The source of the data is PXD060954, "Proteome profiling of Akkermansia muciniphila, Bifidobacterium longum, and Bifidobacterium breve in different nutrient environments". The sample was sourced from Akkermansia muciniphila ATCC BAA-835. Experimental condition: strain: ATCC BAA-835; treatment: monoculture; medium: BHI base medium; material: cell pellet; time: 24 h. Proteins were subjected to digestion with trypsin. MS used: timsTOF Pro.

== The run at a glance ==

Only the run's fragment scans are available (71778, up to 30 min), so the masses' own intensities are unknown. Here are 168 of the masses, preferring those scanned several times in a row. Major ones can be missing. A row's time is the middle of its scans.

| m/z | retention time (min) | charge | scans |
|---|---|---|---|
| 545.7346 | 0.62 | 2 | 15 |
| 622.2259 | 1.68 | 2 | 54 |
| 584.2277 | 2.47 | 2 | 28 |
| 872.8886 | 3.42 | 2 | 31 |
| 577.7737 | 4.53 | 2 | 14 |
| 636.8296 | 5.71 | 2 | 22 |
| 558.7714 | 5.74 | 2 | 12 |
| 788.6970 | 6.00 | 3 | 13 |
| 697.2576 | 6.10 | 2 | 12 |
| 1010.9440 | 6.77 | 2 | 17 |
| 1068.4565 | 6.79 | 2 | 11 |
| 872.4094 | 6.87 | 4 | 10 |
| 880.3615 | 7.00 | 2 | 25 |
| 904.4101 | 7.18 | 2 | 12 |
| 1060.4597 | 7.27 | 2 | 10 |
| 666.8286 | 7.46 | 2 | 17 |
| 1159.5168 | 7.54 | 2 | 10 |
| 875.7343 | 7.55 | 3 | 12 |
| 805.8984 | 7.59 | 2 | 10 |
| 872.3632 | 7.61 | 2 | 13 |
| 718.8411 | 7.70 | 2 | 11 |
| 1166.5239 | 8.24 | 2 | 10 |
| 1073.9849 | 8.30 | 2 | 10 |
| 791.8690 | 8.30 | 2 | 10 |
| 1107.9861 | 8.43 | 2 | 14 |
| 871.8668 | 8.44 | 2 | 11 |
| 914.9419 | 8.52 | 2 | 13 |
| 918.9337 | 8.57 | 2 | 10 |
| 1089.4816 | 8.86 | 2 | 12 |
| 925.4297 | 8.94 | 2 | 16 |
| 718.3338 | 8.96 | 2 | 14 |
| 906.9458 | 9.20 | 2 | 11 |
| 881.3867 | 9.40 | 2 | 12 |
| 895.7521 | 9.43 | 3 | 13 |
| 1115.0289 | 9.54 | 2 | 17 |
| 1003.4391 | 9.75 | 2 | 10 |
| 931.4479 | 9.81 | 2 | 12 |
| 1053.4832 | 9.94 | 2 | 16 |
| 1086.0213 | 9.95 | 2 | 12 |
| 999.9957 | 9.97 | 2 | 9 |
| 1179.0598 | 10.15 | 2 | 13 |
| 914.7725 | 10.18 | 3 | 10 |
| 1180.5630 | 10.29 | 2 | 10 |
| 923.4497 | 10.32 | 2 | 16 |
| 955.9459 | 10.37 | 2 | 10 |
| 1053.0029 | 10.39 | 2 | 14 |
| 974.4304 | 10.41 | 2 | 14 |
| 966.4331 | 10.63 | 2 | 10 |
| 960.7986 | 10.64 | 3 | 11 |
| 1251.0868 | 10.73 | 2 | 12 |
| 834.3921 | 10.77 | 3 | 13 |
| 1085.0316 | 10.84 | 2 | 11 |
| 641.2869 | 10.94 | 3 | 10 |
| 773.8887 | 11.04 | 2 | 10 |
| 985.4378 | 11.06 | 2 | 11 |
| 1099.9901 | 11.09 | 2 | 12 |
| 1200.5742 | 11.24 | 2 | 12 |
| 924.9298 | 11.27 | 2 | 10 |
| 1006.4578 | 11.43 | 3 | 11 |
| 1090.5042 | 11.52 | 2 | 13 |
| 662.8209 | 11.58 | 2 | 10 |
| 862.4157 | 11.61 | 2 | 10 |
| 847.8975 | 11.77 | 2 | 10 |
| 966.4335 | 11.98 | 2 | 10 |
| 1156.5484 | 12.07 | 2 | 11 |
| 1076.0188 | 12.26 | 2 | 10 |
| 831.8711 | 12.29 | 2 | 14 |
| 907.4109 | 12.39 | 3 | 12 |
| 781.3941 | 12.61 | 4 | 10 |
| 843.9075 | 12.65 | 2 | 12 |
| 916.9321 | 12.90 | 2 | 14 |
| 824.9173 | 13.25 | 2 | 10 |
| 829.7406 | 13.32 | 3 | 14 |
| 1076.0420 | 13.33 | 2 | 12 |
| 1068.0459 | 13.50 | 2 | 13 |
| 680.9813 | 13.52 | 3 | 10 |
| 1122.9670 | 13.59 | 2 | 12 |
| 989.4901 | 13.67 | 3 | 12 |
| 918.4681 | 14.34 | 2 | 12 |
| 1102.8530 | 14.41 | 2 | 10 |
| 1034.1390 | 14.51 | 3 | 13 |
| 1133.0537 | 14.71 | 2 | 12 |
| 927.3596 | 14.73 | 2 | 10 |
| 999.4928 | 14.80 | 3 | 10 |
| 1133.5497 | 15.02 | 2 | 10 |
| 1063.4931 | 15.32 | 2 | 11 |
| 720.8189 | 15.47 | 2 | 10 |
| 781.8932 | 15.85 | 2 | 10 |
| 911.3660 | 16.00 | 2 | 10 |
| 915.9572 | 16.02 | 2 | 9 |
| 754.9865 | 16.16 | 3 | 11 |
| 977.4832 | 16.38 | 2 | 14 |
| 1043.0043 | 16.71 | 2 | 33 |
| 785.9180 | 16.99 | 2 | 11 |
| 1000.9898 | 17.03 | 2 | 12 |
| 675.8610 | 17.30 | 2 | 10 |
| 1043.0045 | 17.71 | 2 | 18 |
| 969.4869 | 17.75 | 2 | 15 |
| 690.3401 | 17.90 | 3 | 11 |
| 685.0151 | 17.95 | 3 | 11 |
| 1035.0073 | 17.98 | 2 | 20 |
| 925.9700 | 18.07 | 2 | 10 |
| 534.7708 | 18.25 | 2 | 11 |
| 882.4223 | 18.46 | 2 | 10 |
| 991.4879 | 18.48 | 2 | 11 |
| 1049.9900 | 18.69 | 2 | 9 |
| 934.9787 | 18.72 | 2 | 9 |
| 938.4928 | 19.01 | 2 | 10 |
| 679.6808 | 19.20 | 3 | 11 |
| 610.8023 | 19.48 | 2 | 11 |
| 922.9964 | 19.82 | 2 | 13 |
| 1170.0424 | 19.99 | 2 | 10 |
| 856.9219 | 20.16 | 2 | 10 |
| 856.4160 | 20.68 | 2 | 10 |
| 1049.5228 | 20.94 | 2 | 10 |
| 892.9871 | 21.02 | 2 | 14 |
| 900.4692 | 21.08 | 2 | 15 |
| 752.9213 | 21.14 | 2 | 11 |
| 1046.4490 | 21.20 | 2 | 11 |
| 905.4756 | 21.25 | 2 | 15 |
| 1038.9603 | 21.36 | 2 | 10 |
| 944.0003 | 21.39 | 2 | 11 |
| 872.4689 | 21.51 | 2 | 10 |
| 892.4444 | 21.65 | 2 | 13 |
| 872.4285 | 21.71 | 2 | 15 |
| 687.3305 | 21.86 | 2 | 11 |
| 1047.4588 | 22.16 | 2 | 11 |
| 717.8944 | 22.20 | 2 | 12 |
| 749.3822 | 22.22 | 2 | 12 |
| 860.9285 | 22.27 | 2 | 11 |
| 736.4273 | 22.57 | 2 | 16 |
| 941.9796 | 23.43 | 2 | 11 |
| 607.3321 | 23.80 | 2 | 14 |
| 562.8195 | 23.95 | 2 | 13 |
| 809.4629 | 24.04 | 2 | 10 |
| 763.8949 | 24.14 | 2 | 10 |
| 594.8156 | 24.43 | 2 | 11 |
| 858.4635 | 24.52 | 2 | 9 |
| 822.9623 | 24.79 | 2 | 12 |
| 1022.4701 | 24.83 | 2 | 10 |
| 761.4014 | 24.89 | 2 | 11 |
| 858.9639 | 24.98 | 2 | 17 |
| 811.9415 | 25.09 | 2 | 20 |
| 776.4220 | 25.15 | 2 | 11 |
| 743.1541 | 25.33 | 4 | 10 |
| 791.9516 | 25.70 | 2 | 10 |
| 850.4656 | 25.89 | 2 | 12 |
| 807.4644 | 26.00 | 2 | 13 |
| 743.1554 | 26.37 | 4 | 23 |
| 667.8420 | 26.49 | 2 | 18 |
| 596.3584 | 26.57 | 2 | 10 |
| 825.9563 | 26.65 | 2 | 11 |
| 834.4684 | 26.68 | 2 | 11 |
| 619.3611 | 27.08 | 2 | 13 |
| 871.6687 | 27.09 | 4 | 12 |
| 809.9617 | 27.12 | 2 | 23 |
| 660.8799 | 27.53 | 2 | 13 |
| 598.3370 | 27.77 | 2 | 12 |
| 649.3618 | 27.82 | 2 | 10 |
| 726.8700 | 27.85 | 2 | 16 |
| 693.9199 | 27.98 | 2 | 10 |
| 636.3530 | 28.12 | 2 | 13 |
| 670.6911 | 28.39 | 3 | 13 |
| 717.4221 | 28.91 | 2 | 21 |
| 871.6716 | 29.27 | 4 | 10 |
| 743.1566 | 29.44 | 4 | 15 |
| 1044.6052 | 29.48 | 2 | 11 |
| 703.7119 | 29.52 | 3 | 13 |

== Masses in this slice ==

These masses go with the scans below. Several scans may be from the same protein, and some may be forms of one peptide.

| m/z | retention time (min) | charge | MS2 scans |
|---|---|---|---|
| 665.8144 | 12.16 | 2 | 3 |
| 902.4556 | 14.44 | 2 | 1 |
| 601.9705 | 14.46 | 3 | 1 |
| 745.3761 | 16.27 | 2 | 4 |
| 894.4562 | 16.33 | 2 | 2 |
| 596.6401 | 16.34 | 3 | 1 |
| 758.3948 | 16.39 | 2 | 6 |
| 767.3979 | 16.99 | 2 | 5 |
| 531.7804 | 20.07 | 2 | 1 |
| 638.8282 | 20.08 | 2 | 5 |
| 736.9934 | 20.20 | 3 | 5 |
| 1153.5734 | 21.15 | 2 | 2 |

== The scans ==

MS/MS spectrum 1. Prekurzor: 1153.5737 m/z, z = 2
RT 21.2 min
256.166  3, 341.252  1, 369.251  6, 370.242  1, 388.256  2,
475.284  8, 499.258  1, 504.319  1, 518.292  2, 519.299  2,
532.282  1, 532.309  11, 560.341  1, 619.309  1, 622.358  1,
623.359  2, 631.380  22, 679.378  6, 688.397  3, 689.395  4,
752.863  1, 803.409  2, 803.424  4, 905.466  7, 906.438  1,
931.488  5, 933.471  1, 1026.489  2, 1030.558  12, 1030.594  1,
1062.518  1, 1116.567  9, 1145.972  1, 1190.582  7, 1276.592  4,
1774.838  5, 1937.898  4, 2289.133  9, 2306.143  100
Peak assignments: 388.256 [y3 +QLK], 475.284 [y4 +S], 622.358 [y5 +F], 679.378 [y6 +G], 905.466 [y8 +PE], 1116.567 [y10 +PN], 1276.592 [y11 +C(cam)], 1774.838 [y16], 1937.898 [y17 +Y], 256.166 [b3 +ALA], 369.251 [b4 +L], 532.309 [b5 +Y], 631.380 [b6 +V], 688.397 [b7 +G], 803.424 [b8 +D], 931.488 [b9 +Q], 1030.558 [b10 +V], 1190.582 [b11 +C(cam)], 370.242 [y3-18], 341.252 [a4], 504.319 [a5], 2306.143 [precursor]
Rank 1: ALALYVGDQVC(cam)PNPEGFSQLK
Reliability: 0.99
Other possibilities: none found

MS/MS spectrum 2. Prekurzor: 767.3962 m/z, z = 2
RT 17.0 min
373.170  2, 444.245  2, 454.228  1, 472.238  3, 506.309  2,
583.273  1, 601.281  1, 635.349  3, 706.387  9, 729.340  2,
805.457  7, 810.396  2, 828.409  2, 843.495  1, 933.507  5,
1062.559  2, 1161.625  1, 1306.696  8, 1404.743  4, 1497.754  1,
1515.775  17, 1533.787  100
Peak assignments: 506.309 [y4], 635.349 [y5 +E], 706.387 [y6 +A], 805.457 [y7 +V], 933.507 [y8 +Q], 1062.559 [y9 +E], 1161.625 [y10 +V], 1404.743 [y12 +KD], 373.170 [b3 +EKD], 472.238 [b4 +V], 601.281 [b5 +E], 729.340 [b6 +Q], 828.409 [b7 +V], 454.228 [b4-18], 583.273 [b5-18], 810.396 [b7-18], 444.245 [a4], 1533.787 [precursor]
Rank 1: EKDVEQVAEFIAR
Reliability: 0.99
Other possibilities: none found

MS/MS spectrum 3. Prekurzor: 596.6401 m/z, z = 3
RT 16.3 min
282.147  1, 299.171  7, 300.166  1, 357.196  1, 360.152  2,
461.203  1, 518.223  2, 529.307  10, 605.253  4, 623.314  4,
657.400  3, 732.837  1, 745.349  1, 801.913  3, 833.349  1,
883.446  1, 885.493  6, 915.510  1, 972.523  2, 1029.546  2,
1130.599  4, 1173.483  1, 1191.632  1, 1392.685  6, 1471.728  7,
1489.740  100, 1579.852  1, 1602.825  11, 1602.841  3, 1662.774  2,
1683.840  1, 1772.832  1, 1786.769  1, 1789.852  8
Peak assignments: 529.307 [y5], 657.400 [y6 +K], 885.493 [y8 +PM], 972.523 [y9 +S], 1029.546 [y10 +G], 1130.599 [y11 +T], 623.314 [y12^2+ +D], 1392.685 [y13 +F], 1489.740 [y14 +P], 1602.825 [y15 +I], 801.913 [y15^2+], 299.171 [b3 +NAI], 1471.728 [y14-18], 282.147 [b3-17], 357.196 [int PMK], 360.152 [int PFD], 461.203 [int PFDT], 518.223 [int PFDTG], 605.253 [int PFDTGS]
Rank 1: NAIPFDTGSPMKPSGIR
Reliability: 0.99
Other possibilities: none found

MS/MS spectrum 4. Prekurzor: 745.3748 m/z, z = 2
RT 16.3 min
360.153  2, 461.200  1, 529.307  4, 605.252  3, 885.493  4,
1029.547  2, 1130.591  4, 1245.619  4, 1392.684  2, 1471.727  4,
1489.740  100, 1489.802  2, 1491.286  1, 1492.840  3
Against scan 3, the neutral mass is about 298.16 Da lighter. The peaks in common include that scan's y5, y8, y10, y11 and y13.
Peak assignments: 529.307 [y5], 885.493 [y8 +PMK], 1029.547 [y10 +GS], 1130.591 [y11 +T], 1245.619 [y12 +D], 1392.684 [y13 +F], 360.153 [b3 +PFD], 461.200 [b4 +T], 605.252 [b6 +GS], 1489.740 [precursor]
Rank 1: PFDTGSPMKPSGIR
Reliability: 0.90
Other possibilities: none found

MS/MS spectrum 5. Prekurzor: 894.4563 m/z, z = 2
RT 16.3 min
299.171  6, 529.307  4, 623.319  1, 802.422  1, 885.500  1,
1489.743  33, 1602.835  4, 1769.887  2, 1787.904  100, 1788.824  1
The same neutral mass as scan 3, in a different charge state and at about the same time. Shared peaks include scan 3's b3, y5, y8, y12^2+, y14 and y15.
Peak assignments: 529.307 [y5], 885.500 [y8 +PMK], 623.319 [y12^2+], 1489.743 [y14 +PF], 1602.835 [y15 +I], 299.171 [b3 +NAI], 1787.904 [precursor]
Rank 1: NAIPFDTGSPMKPSGIR
Reliability: 0.90
Other possibilities: none found

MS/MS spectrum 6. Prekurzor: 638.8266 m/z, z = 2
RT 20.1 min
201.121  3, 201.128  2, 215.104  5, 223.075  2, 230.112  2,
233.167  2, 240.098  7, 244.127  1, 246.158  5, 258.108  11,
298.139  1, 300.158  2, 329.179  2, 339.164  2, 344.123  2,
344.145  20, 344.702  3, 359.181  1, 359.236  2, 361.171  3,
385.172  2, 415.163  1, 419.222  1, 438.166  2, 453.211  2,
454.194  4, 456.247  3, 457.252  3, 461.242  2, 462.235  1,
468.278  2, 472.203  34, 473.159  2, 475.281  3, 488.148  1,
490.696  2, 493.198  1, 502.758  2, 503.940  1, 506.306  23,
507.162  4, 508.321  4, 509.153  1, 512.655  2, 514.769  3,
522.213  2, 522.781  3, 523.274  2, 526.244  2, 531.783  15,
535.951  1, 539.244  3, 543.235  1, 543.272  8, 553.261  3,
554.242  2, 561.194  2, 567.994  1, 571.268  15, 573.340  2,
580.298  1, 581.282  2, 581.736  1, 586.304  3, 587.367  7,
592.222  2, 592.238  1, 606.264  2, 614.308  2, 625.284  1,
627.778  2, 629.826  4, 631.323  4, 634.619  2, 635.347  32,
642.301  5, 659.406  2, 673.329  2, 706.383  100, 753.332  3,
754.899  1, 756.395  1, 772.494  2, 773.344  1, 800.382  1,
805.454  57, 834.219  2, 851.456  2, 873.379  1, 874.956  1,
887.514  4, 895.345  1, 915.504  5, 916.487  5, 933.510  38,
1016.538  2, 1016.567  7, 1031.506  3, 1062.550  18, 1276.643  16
Compared with scan 2, this peptide measures about 257.14 Da lighter. The peaks in common include that scan's y4, y5, y6, y7, y8 and y9. Moved by the same mass: scan 2's b4 to 215.104 (b2 here), b5 to 344.145 (b3 here), b6 to 472.203 (b4 here), b7 to 571.268 (b5 here).
Peak assignments: 246.158 [y2 +AR], 359.236 [y3 +I], 506.306 [y4 +F], 635.347 [y5 +E], 706.383 [y6 +A], 805.454 [y7 +V], 933.510 [y8 +Q], 1062.550 [y9 +E], 531.783 [y9^2+], 215.104 [b2 +DV], 344.145 [b3 +E], 472.203 [b4 +Q], 571.268 [b5 +V], 642.301 [b6 +A], 1031.506 [b9 +EFI], 915.504 [y8-18], 916.487 [y8-17], 522.781 [y9-18^2+], 523.274 [y9-17^2+], 454.194 [b4-18], 553.261 [b5-18], 554.242 [b5-17], 625.284 [b6-17], 753.332 [b7-18], 543.272 [a5], 614.308 [a6], 629.826 [precursor-18^2+], 1276.643 [precursor], 230.112 [int EQ-28], 240.098 [int EQ-18], 258.108 [int EQ], 456.247 [int VEQV]
Rank 1: DVEQVAEFIAR
Reliability: 0.99
Other possibilities: none found

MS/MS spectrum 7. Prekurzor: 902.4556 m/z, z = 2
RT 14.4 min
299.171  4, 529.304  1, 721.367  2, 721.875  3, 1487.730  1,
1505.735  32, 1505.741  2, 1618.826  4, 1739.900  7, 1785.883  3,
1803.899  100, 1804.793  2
Against scan 3, this peptide measures about 16.00 Da heavier. Recurring here: scan 3's b3 and y5. Moved by the same mass: scan 3's y14 to 1505.741, y15 to 1618.826.
Peak assignments: 529.304 [y5], 1505.741 [y14], 1618.826 [y15 +I], 299.171 [b3 +NAI], 1487.730 [y14-18], 1803.899 [precursor]
Rank 1: NAIPFDTGSPM(ox)KPSGIR
Reliability: 0.60
Other possibilities: none found

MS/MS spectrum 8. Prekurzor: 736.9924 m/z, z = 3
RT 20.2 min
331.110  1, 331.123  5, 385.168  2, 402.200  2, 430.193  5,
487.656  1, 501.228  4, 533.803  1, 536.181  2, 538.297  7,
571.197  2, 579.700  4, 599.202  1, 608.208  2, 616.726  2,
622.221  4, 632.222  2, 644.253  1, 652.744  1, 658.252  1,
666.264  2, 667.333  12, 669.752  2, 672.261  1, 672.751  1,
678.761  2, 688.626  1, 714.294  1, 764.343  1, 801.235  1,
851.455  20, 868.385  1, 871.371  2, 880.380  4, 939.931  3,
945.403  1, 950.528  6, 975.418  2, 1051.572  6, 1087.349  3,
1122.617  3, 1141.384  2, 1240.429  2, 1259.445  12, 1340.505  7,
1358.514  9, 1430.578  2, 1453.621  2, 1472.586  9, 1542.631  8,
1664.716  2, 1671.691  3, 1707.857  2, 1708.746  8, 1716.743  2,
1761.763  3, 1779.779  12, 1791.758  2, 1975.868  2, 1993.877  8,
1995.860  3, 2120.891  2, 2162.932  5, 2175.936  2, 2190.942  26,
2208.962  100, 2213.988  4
Peak assignments: no assignments
Rank 1: no peptide assigned

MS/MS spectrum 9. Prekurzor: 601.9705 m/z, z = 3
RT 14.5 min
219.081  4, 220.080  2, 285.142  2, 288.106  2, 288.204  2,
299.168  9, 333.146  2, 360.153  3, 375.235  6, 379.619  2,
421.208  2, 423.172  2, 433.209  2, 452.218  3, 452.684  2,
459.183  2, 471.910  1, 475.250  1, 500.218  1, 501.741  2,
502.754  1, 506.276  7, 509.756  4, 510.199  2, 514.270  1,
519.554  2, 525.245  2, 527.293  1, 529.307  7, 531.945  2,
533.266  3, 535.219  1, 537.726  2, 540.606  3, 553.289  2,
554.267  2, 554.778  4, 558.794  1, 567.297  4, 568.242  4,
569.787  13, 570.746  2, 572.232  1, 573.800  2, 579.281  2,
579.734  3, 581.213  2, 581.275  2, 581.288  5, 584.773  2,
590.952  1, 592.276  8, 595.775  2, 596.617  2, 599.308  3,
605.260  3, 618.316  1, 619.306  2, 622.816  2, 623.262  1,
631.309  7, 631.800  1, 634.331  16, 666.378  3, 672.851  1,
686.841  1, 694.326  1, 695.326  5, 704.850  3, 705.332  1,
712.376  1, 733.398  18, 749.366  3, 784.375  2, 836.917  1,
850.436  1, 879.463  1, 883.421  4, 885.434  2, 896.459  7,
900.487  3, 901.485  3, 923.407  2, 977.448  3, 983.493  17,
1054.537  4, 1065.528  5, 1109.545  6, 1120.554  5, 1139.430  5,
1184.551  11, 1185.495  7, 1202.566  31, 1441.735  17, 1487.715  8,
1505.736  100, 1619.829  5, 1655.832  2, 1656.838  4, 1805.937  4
Against scan 3, this peptide measures about 15.99 Da heavier. Recurring here: scan 3's b3 and y5. Moved by the same mass, divided by the ion's charge: that scan's y8 to 901.485, y12^2+ to 631.309, y14 to 1505.736.
Peak assignments: 288.204 [y2 +IR], 529.307 [y5 +PSG], 901.485 [y8 +PM(ox)K], 573.800 [y11^2+ +TGS], 631.309 [y12^2+ +D], 704.850 [y13^2+ +F], 1505.736 [y14 +P], 299.168 [b3 +NAI], 686.841 [b13^2+], 514.270 [y10-18^2+], 672.851 [y13-64^2+], 1441.735 [y14-64], 1487.715 [y14-18], 836.917 [y16-17^2+], 360.153 [int PFD]
Rank 1: NAIPFDTGSPM(ox)KPSGIR
Reliability: 0.99
Other possibilities: none found
Looks chimeric with: M(ox)ASYVQMSIR, 2+, precursor 601.29. Ions: 219.081 [b2], 375.235 [y3], 506.276 [y4], 568.242 [b5], 634.331 [y5], 733.398 [y6], 896.459 [y7], 983.493 [y8], 1054.537 [y9]

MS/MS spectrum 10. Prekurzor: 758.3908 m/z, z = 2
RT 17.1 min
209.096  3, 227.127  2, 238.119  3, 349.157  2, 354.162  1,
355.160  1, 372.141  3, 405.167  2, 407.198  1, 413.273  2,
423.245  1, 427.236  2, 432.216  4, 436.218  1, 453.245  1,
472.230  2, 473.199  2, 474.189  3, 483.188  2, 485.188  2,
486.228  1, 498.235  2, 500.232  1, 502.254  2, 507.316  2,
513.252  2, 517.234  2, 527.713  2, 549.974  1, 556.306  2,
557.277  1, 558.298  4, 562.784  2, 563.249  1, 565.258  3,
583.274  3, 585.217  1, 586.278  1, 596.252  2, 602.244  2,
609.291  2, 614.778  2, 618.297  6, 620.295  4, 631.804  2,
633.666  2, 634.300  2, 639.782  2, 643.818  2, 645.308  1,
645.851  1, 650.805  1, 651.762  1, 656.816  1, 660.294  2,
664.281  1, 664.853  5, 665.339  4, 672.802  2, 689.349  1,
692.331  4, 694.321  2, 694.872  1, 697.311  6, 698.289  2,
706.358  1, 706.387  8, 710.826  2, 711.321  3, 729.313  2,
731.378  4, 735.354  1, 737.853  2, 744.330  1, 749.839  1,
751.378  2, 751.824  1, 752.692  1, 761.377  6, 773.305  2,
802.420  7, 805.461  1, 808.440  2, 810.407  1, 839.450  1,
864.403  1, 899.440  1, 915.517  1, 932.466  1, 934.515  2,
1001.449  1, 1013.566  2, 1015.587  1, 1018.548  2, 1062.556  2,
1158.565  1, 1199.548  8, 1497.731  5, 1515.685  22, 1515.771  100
Peak assignments: no assignments
Rank 1: not identified

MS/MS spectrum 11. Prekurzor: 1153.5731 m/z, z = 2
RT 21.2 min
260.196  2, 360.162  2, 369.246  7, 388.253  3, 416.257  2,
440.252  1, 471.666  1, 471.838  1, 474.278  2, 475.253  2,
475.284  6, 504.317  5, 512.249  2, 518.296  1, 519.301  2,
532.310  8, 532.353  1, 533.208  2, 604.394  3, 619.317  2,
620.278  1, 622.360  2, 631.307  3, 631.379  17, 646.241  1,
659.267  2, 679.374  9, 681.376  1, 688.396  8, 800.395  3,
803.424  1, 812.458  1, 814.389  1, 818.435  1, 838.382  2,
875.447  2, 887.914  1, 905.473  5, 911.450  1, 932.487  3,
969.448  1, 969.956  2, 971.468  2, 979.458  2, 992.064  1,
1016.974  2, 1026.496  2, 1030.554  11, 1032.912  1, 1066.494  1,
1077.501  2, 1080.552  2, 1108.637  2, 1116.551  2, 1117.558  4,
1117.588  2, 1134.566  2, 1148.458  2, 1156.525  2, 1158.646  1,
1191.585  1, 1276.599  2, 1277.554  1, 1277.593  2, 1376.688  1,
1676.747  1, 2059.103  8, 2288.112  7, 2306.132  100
The same precursor as scan 1 and at about the same time. The peaks in common include scan 1's b10, y3, y4, y5, y6, y8, y10 and y11.
Peak assignments: 260.196 [y2 +LK], 388.253 [y3 +Q], 475.284 [y4 +S], 622.360 [y5 +F], 679.374 [y6 +G], 905.473 [y8 +PE], 1116.551 [y10 +PN], 1276.599 [y11 +C(cam)], 838.382 [y15^2+], 887.914 [y16^2+ +V], 969.448 [y17^2+ +Y], 369.246 [b4], 532.310 [b5 +Y], 631.379 [b6 +V], 688.396 [b7 +G], 803.424 [b8 +D], 1030.554 [b10 +QV], 1016.974 [y18-18^2+], 504.317 [a5], 2306.132 [precursor], 969.956 [y17^2+ isotope], 1277.593 [y11 isotope]
Rank 1: ALALYVGDQVC(cam)PNPEGFSQLK
Reliability: 0.99
Other possibilities: none found

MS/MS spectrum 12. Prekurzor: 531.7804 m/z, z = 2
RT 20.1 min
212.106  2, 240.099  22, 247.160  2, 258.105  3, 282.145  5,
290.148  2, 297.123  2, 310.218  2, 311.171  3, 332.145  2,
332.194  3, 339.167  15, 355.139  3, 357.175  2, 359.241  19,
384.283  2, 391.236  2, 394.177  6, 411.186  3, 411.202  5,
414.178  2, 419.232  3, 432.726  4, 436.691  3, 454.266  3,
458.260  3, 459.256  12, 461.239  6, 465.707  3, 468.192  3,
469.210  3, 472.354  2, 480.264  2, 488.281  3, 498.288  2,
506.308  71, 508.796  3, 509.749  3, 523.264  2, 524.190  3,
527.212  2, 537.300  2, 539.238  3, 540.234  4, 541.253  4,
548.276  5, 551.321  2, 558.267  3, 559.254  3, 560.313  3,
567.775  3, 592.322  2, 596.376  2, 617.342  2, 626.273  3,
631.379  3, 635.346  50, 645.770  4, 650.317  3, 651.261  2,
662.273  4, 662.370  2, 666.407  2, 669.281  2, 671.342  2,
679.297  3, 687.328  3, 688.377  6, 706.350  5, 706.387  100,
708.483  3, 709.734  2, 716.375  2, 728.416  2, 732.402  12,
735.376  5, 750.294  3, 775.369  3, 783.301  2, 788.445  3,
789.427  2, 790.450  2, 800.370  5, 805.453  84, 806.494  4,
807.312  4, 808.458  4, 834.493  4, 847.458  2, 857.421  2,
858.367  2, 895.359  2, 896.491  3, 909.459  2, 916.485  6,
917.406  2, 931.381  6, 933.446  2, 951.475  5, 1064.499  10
Against scan 6, this peptide measures about 214.09 Da lighter. Shared peaks include that scan's y3, y4, y5, y6 and y7. Shifted by that mass: that scan's b4 to 258.105 (b2 here), b5 to 357.175 (b3 here).
Peak assignments: 359.241 [y3 +IAR], 506.308 [y4 +F], 635.346 [y5 +E], 706.387 [y6 +A], 805.453 [y7 +V], 258.105 [b2 +EQ], 357.175 [b3 +V], 617.342 [y5-18], 688.377 [y6-18], 916.485 [y8-17], 458.260 [y8-18^2+], 240.099 [b2-18], 339.167 [b3-18], 411.186 [b4-17], 539.238 [b5-18], 540.234 [b5-17], 800.370 [b7-17], 523.264 [precursor-17^2+], 332.194 [int FIA], 461.239 [int AEFI]
Rank 1: EQVAEFIAR
Reliability: 0.99
Other possibilities: none found

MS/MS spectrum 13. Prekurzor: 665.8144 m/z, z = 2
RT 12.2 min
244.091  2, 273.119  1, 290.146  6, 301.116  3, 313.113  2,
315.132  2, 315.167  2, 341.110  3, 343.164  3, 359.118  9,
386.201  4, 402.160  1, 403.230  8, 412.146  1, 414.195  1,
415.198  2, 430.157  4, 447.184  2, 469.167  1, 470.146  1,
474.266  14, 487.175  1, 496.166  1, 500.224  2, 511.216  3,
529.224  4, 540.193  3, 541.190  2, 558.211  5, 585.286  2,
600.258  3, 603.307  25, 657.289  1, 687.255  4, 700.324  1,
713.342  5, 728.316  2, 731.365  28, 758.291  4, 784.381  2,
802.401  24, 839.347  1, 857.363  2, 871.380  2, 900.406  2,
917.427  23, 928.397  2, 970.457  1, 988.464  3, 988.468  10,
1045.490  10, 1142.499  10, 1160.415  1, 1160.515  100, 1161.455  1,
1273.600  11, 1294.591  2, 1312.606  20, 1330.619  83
Peak assignments: 290.146 [y2 +DR], 403.230 [y3 +L], 474.266 [y4 +A], 603.307 [y5 +E], 731.365 [y6 +Q], 802.401 [y7 +A], 917.427 [y8 +D], 988.468 [y9 +A], 1045.490 [y10 +G], 1160.515 [y11 +N(deam)], 1273.600 [y12 +I], 343.164 [b4], 414.195 [b5 +A], 529.224 [b6 +D], 600.258 [b7 +A], 728.316 [b8 +Q], 857.363 [b9 +E], 928.397 [b10 +A], 273.119 [y2-17], 386.201 [y3-17], 900.406 [y8-17], 970.457 [y9-18], 1142.499 [y11-18], 511.216 [b6-18], 839.347 [b9-18], 315.167 [a4], 700.324 [a8], 1330.619 [precursor], 244.091 [int N(deam)GA], 359.118 [int N(deam)GAD]
Rank 1: GIN(deam)GADAQEALDR
Reliability: 0.99
Other possibilities: none found

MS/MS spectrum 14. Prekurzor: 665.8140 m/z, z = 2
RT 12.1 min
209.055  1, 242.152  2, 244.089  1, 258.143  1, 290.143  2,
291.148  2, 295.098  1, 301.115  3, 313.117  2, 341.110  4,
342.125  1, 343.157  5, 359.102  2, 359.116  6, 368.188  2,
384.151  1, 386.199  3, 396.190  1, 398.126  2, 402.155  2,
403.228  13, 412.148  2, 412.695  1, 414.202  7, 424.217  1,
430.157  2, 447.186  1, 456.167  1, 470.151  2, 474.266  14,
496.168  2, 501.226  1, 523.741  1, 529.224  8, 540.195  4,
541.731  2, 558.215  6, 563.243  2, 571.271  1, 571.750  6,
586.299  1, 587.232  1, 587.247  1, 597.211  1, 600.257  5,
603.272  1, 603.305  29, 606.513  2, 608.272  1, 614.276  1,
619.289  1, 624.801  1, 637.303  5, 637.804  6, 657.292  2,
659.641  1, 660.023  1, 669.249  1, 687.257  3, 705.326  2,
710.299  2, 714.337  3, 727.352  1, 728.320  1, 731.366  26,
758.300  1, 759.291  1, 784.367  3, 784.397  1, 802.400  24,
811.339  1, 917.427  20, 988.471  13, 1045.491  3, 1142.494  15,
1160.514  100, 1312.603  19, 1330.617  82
The same precursor as scan 13 and at about the same time. Shared peaks include that scan's y4, y5, y6, y7, y8, y9, y10 and y11.
Peak assignments: 290.143 [y2 +DR], 403.228 [y3 +L], 474.266 [y4 +A], 603.305 [y5 +E], 731.366 [y6 +Q], 802.400 [y7 +A], 917.427 [y8 +D], 988.471 [y9 +A], 1045.491 [y10 +G], 1160.514 [y11 +N(deam)], 637.303 [y12^2+ +I], 343.157 [b4], 414.202 [b5 +A], 529.224 [b6 +D], 600.257 [b7 +A], 728.320 [b8 +Q], 386.199 [y3-17], 714.337 [y6-17], 784.397 [y7-18], 1142.494 [y11-18], 571.750 [y11-18^2+], 396.190 [b5-18], 710.299 [b8-18], 258.143 [a3], 501.226 [a6], 657.292 [precursor-17^2+], 1330.617 [precursor], 359.116 [int N(deam)GAD], 637.804 [y12^2+ isotope]
Rank 1: GIN(deam)GADAQEALDR
Reliability: 0.99
Other possibilities: none found

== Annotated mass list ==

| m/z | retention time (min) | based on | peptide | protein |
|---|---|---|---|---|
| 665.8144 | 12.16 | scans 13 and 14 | GIN(deam)GADAQEALDR | glyA |
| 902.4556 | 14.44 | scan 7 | NAIPFDTGSPM(ox)KPSGIR (uncertain) | glyA, if the peptide is right |
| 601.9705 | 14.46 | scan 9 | NAIPFDTGSPM(ox)KPSGIR | glyA |
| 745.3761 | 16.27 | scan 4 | PFDTGSPMKPSGIR | glyA |
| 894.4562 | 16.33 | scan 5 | NAIPFDTGSPMKPSGIR | glyA |
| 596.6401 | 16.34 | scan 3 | NAIPFDTGSPMKPSGIR | glyA |
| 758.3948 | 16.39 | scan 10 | no label | - |
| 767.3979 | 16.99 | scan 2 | EKDVEQVAEFIAR | glyA |
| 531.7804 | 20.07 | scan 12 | EQVAEFIAR | glyA |
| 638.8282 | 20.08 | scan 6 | DVEQVAEFIAR | glyA |
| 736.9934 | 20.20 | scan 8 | no label | - |
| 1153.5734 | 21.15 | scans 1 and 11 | ALALYVGDQVC(cam)PNPEGFSQLK | glyA |

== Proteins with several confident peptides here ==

- Scans 1, 2, 3, 4, 5, 6, 9, 11, 12, 13 and 14: 7 peptides of Serine hydroxymethyltransferase (glyA, B2UM06). These scans cover residues 470-482, 490-506 and 519-552 of its 566 residues. Scan 7 may belong here too.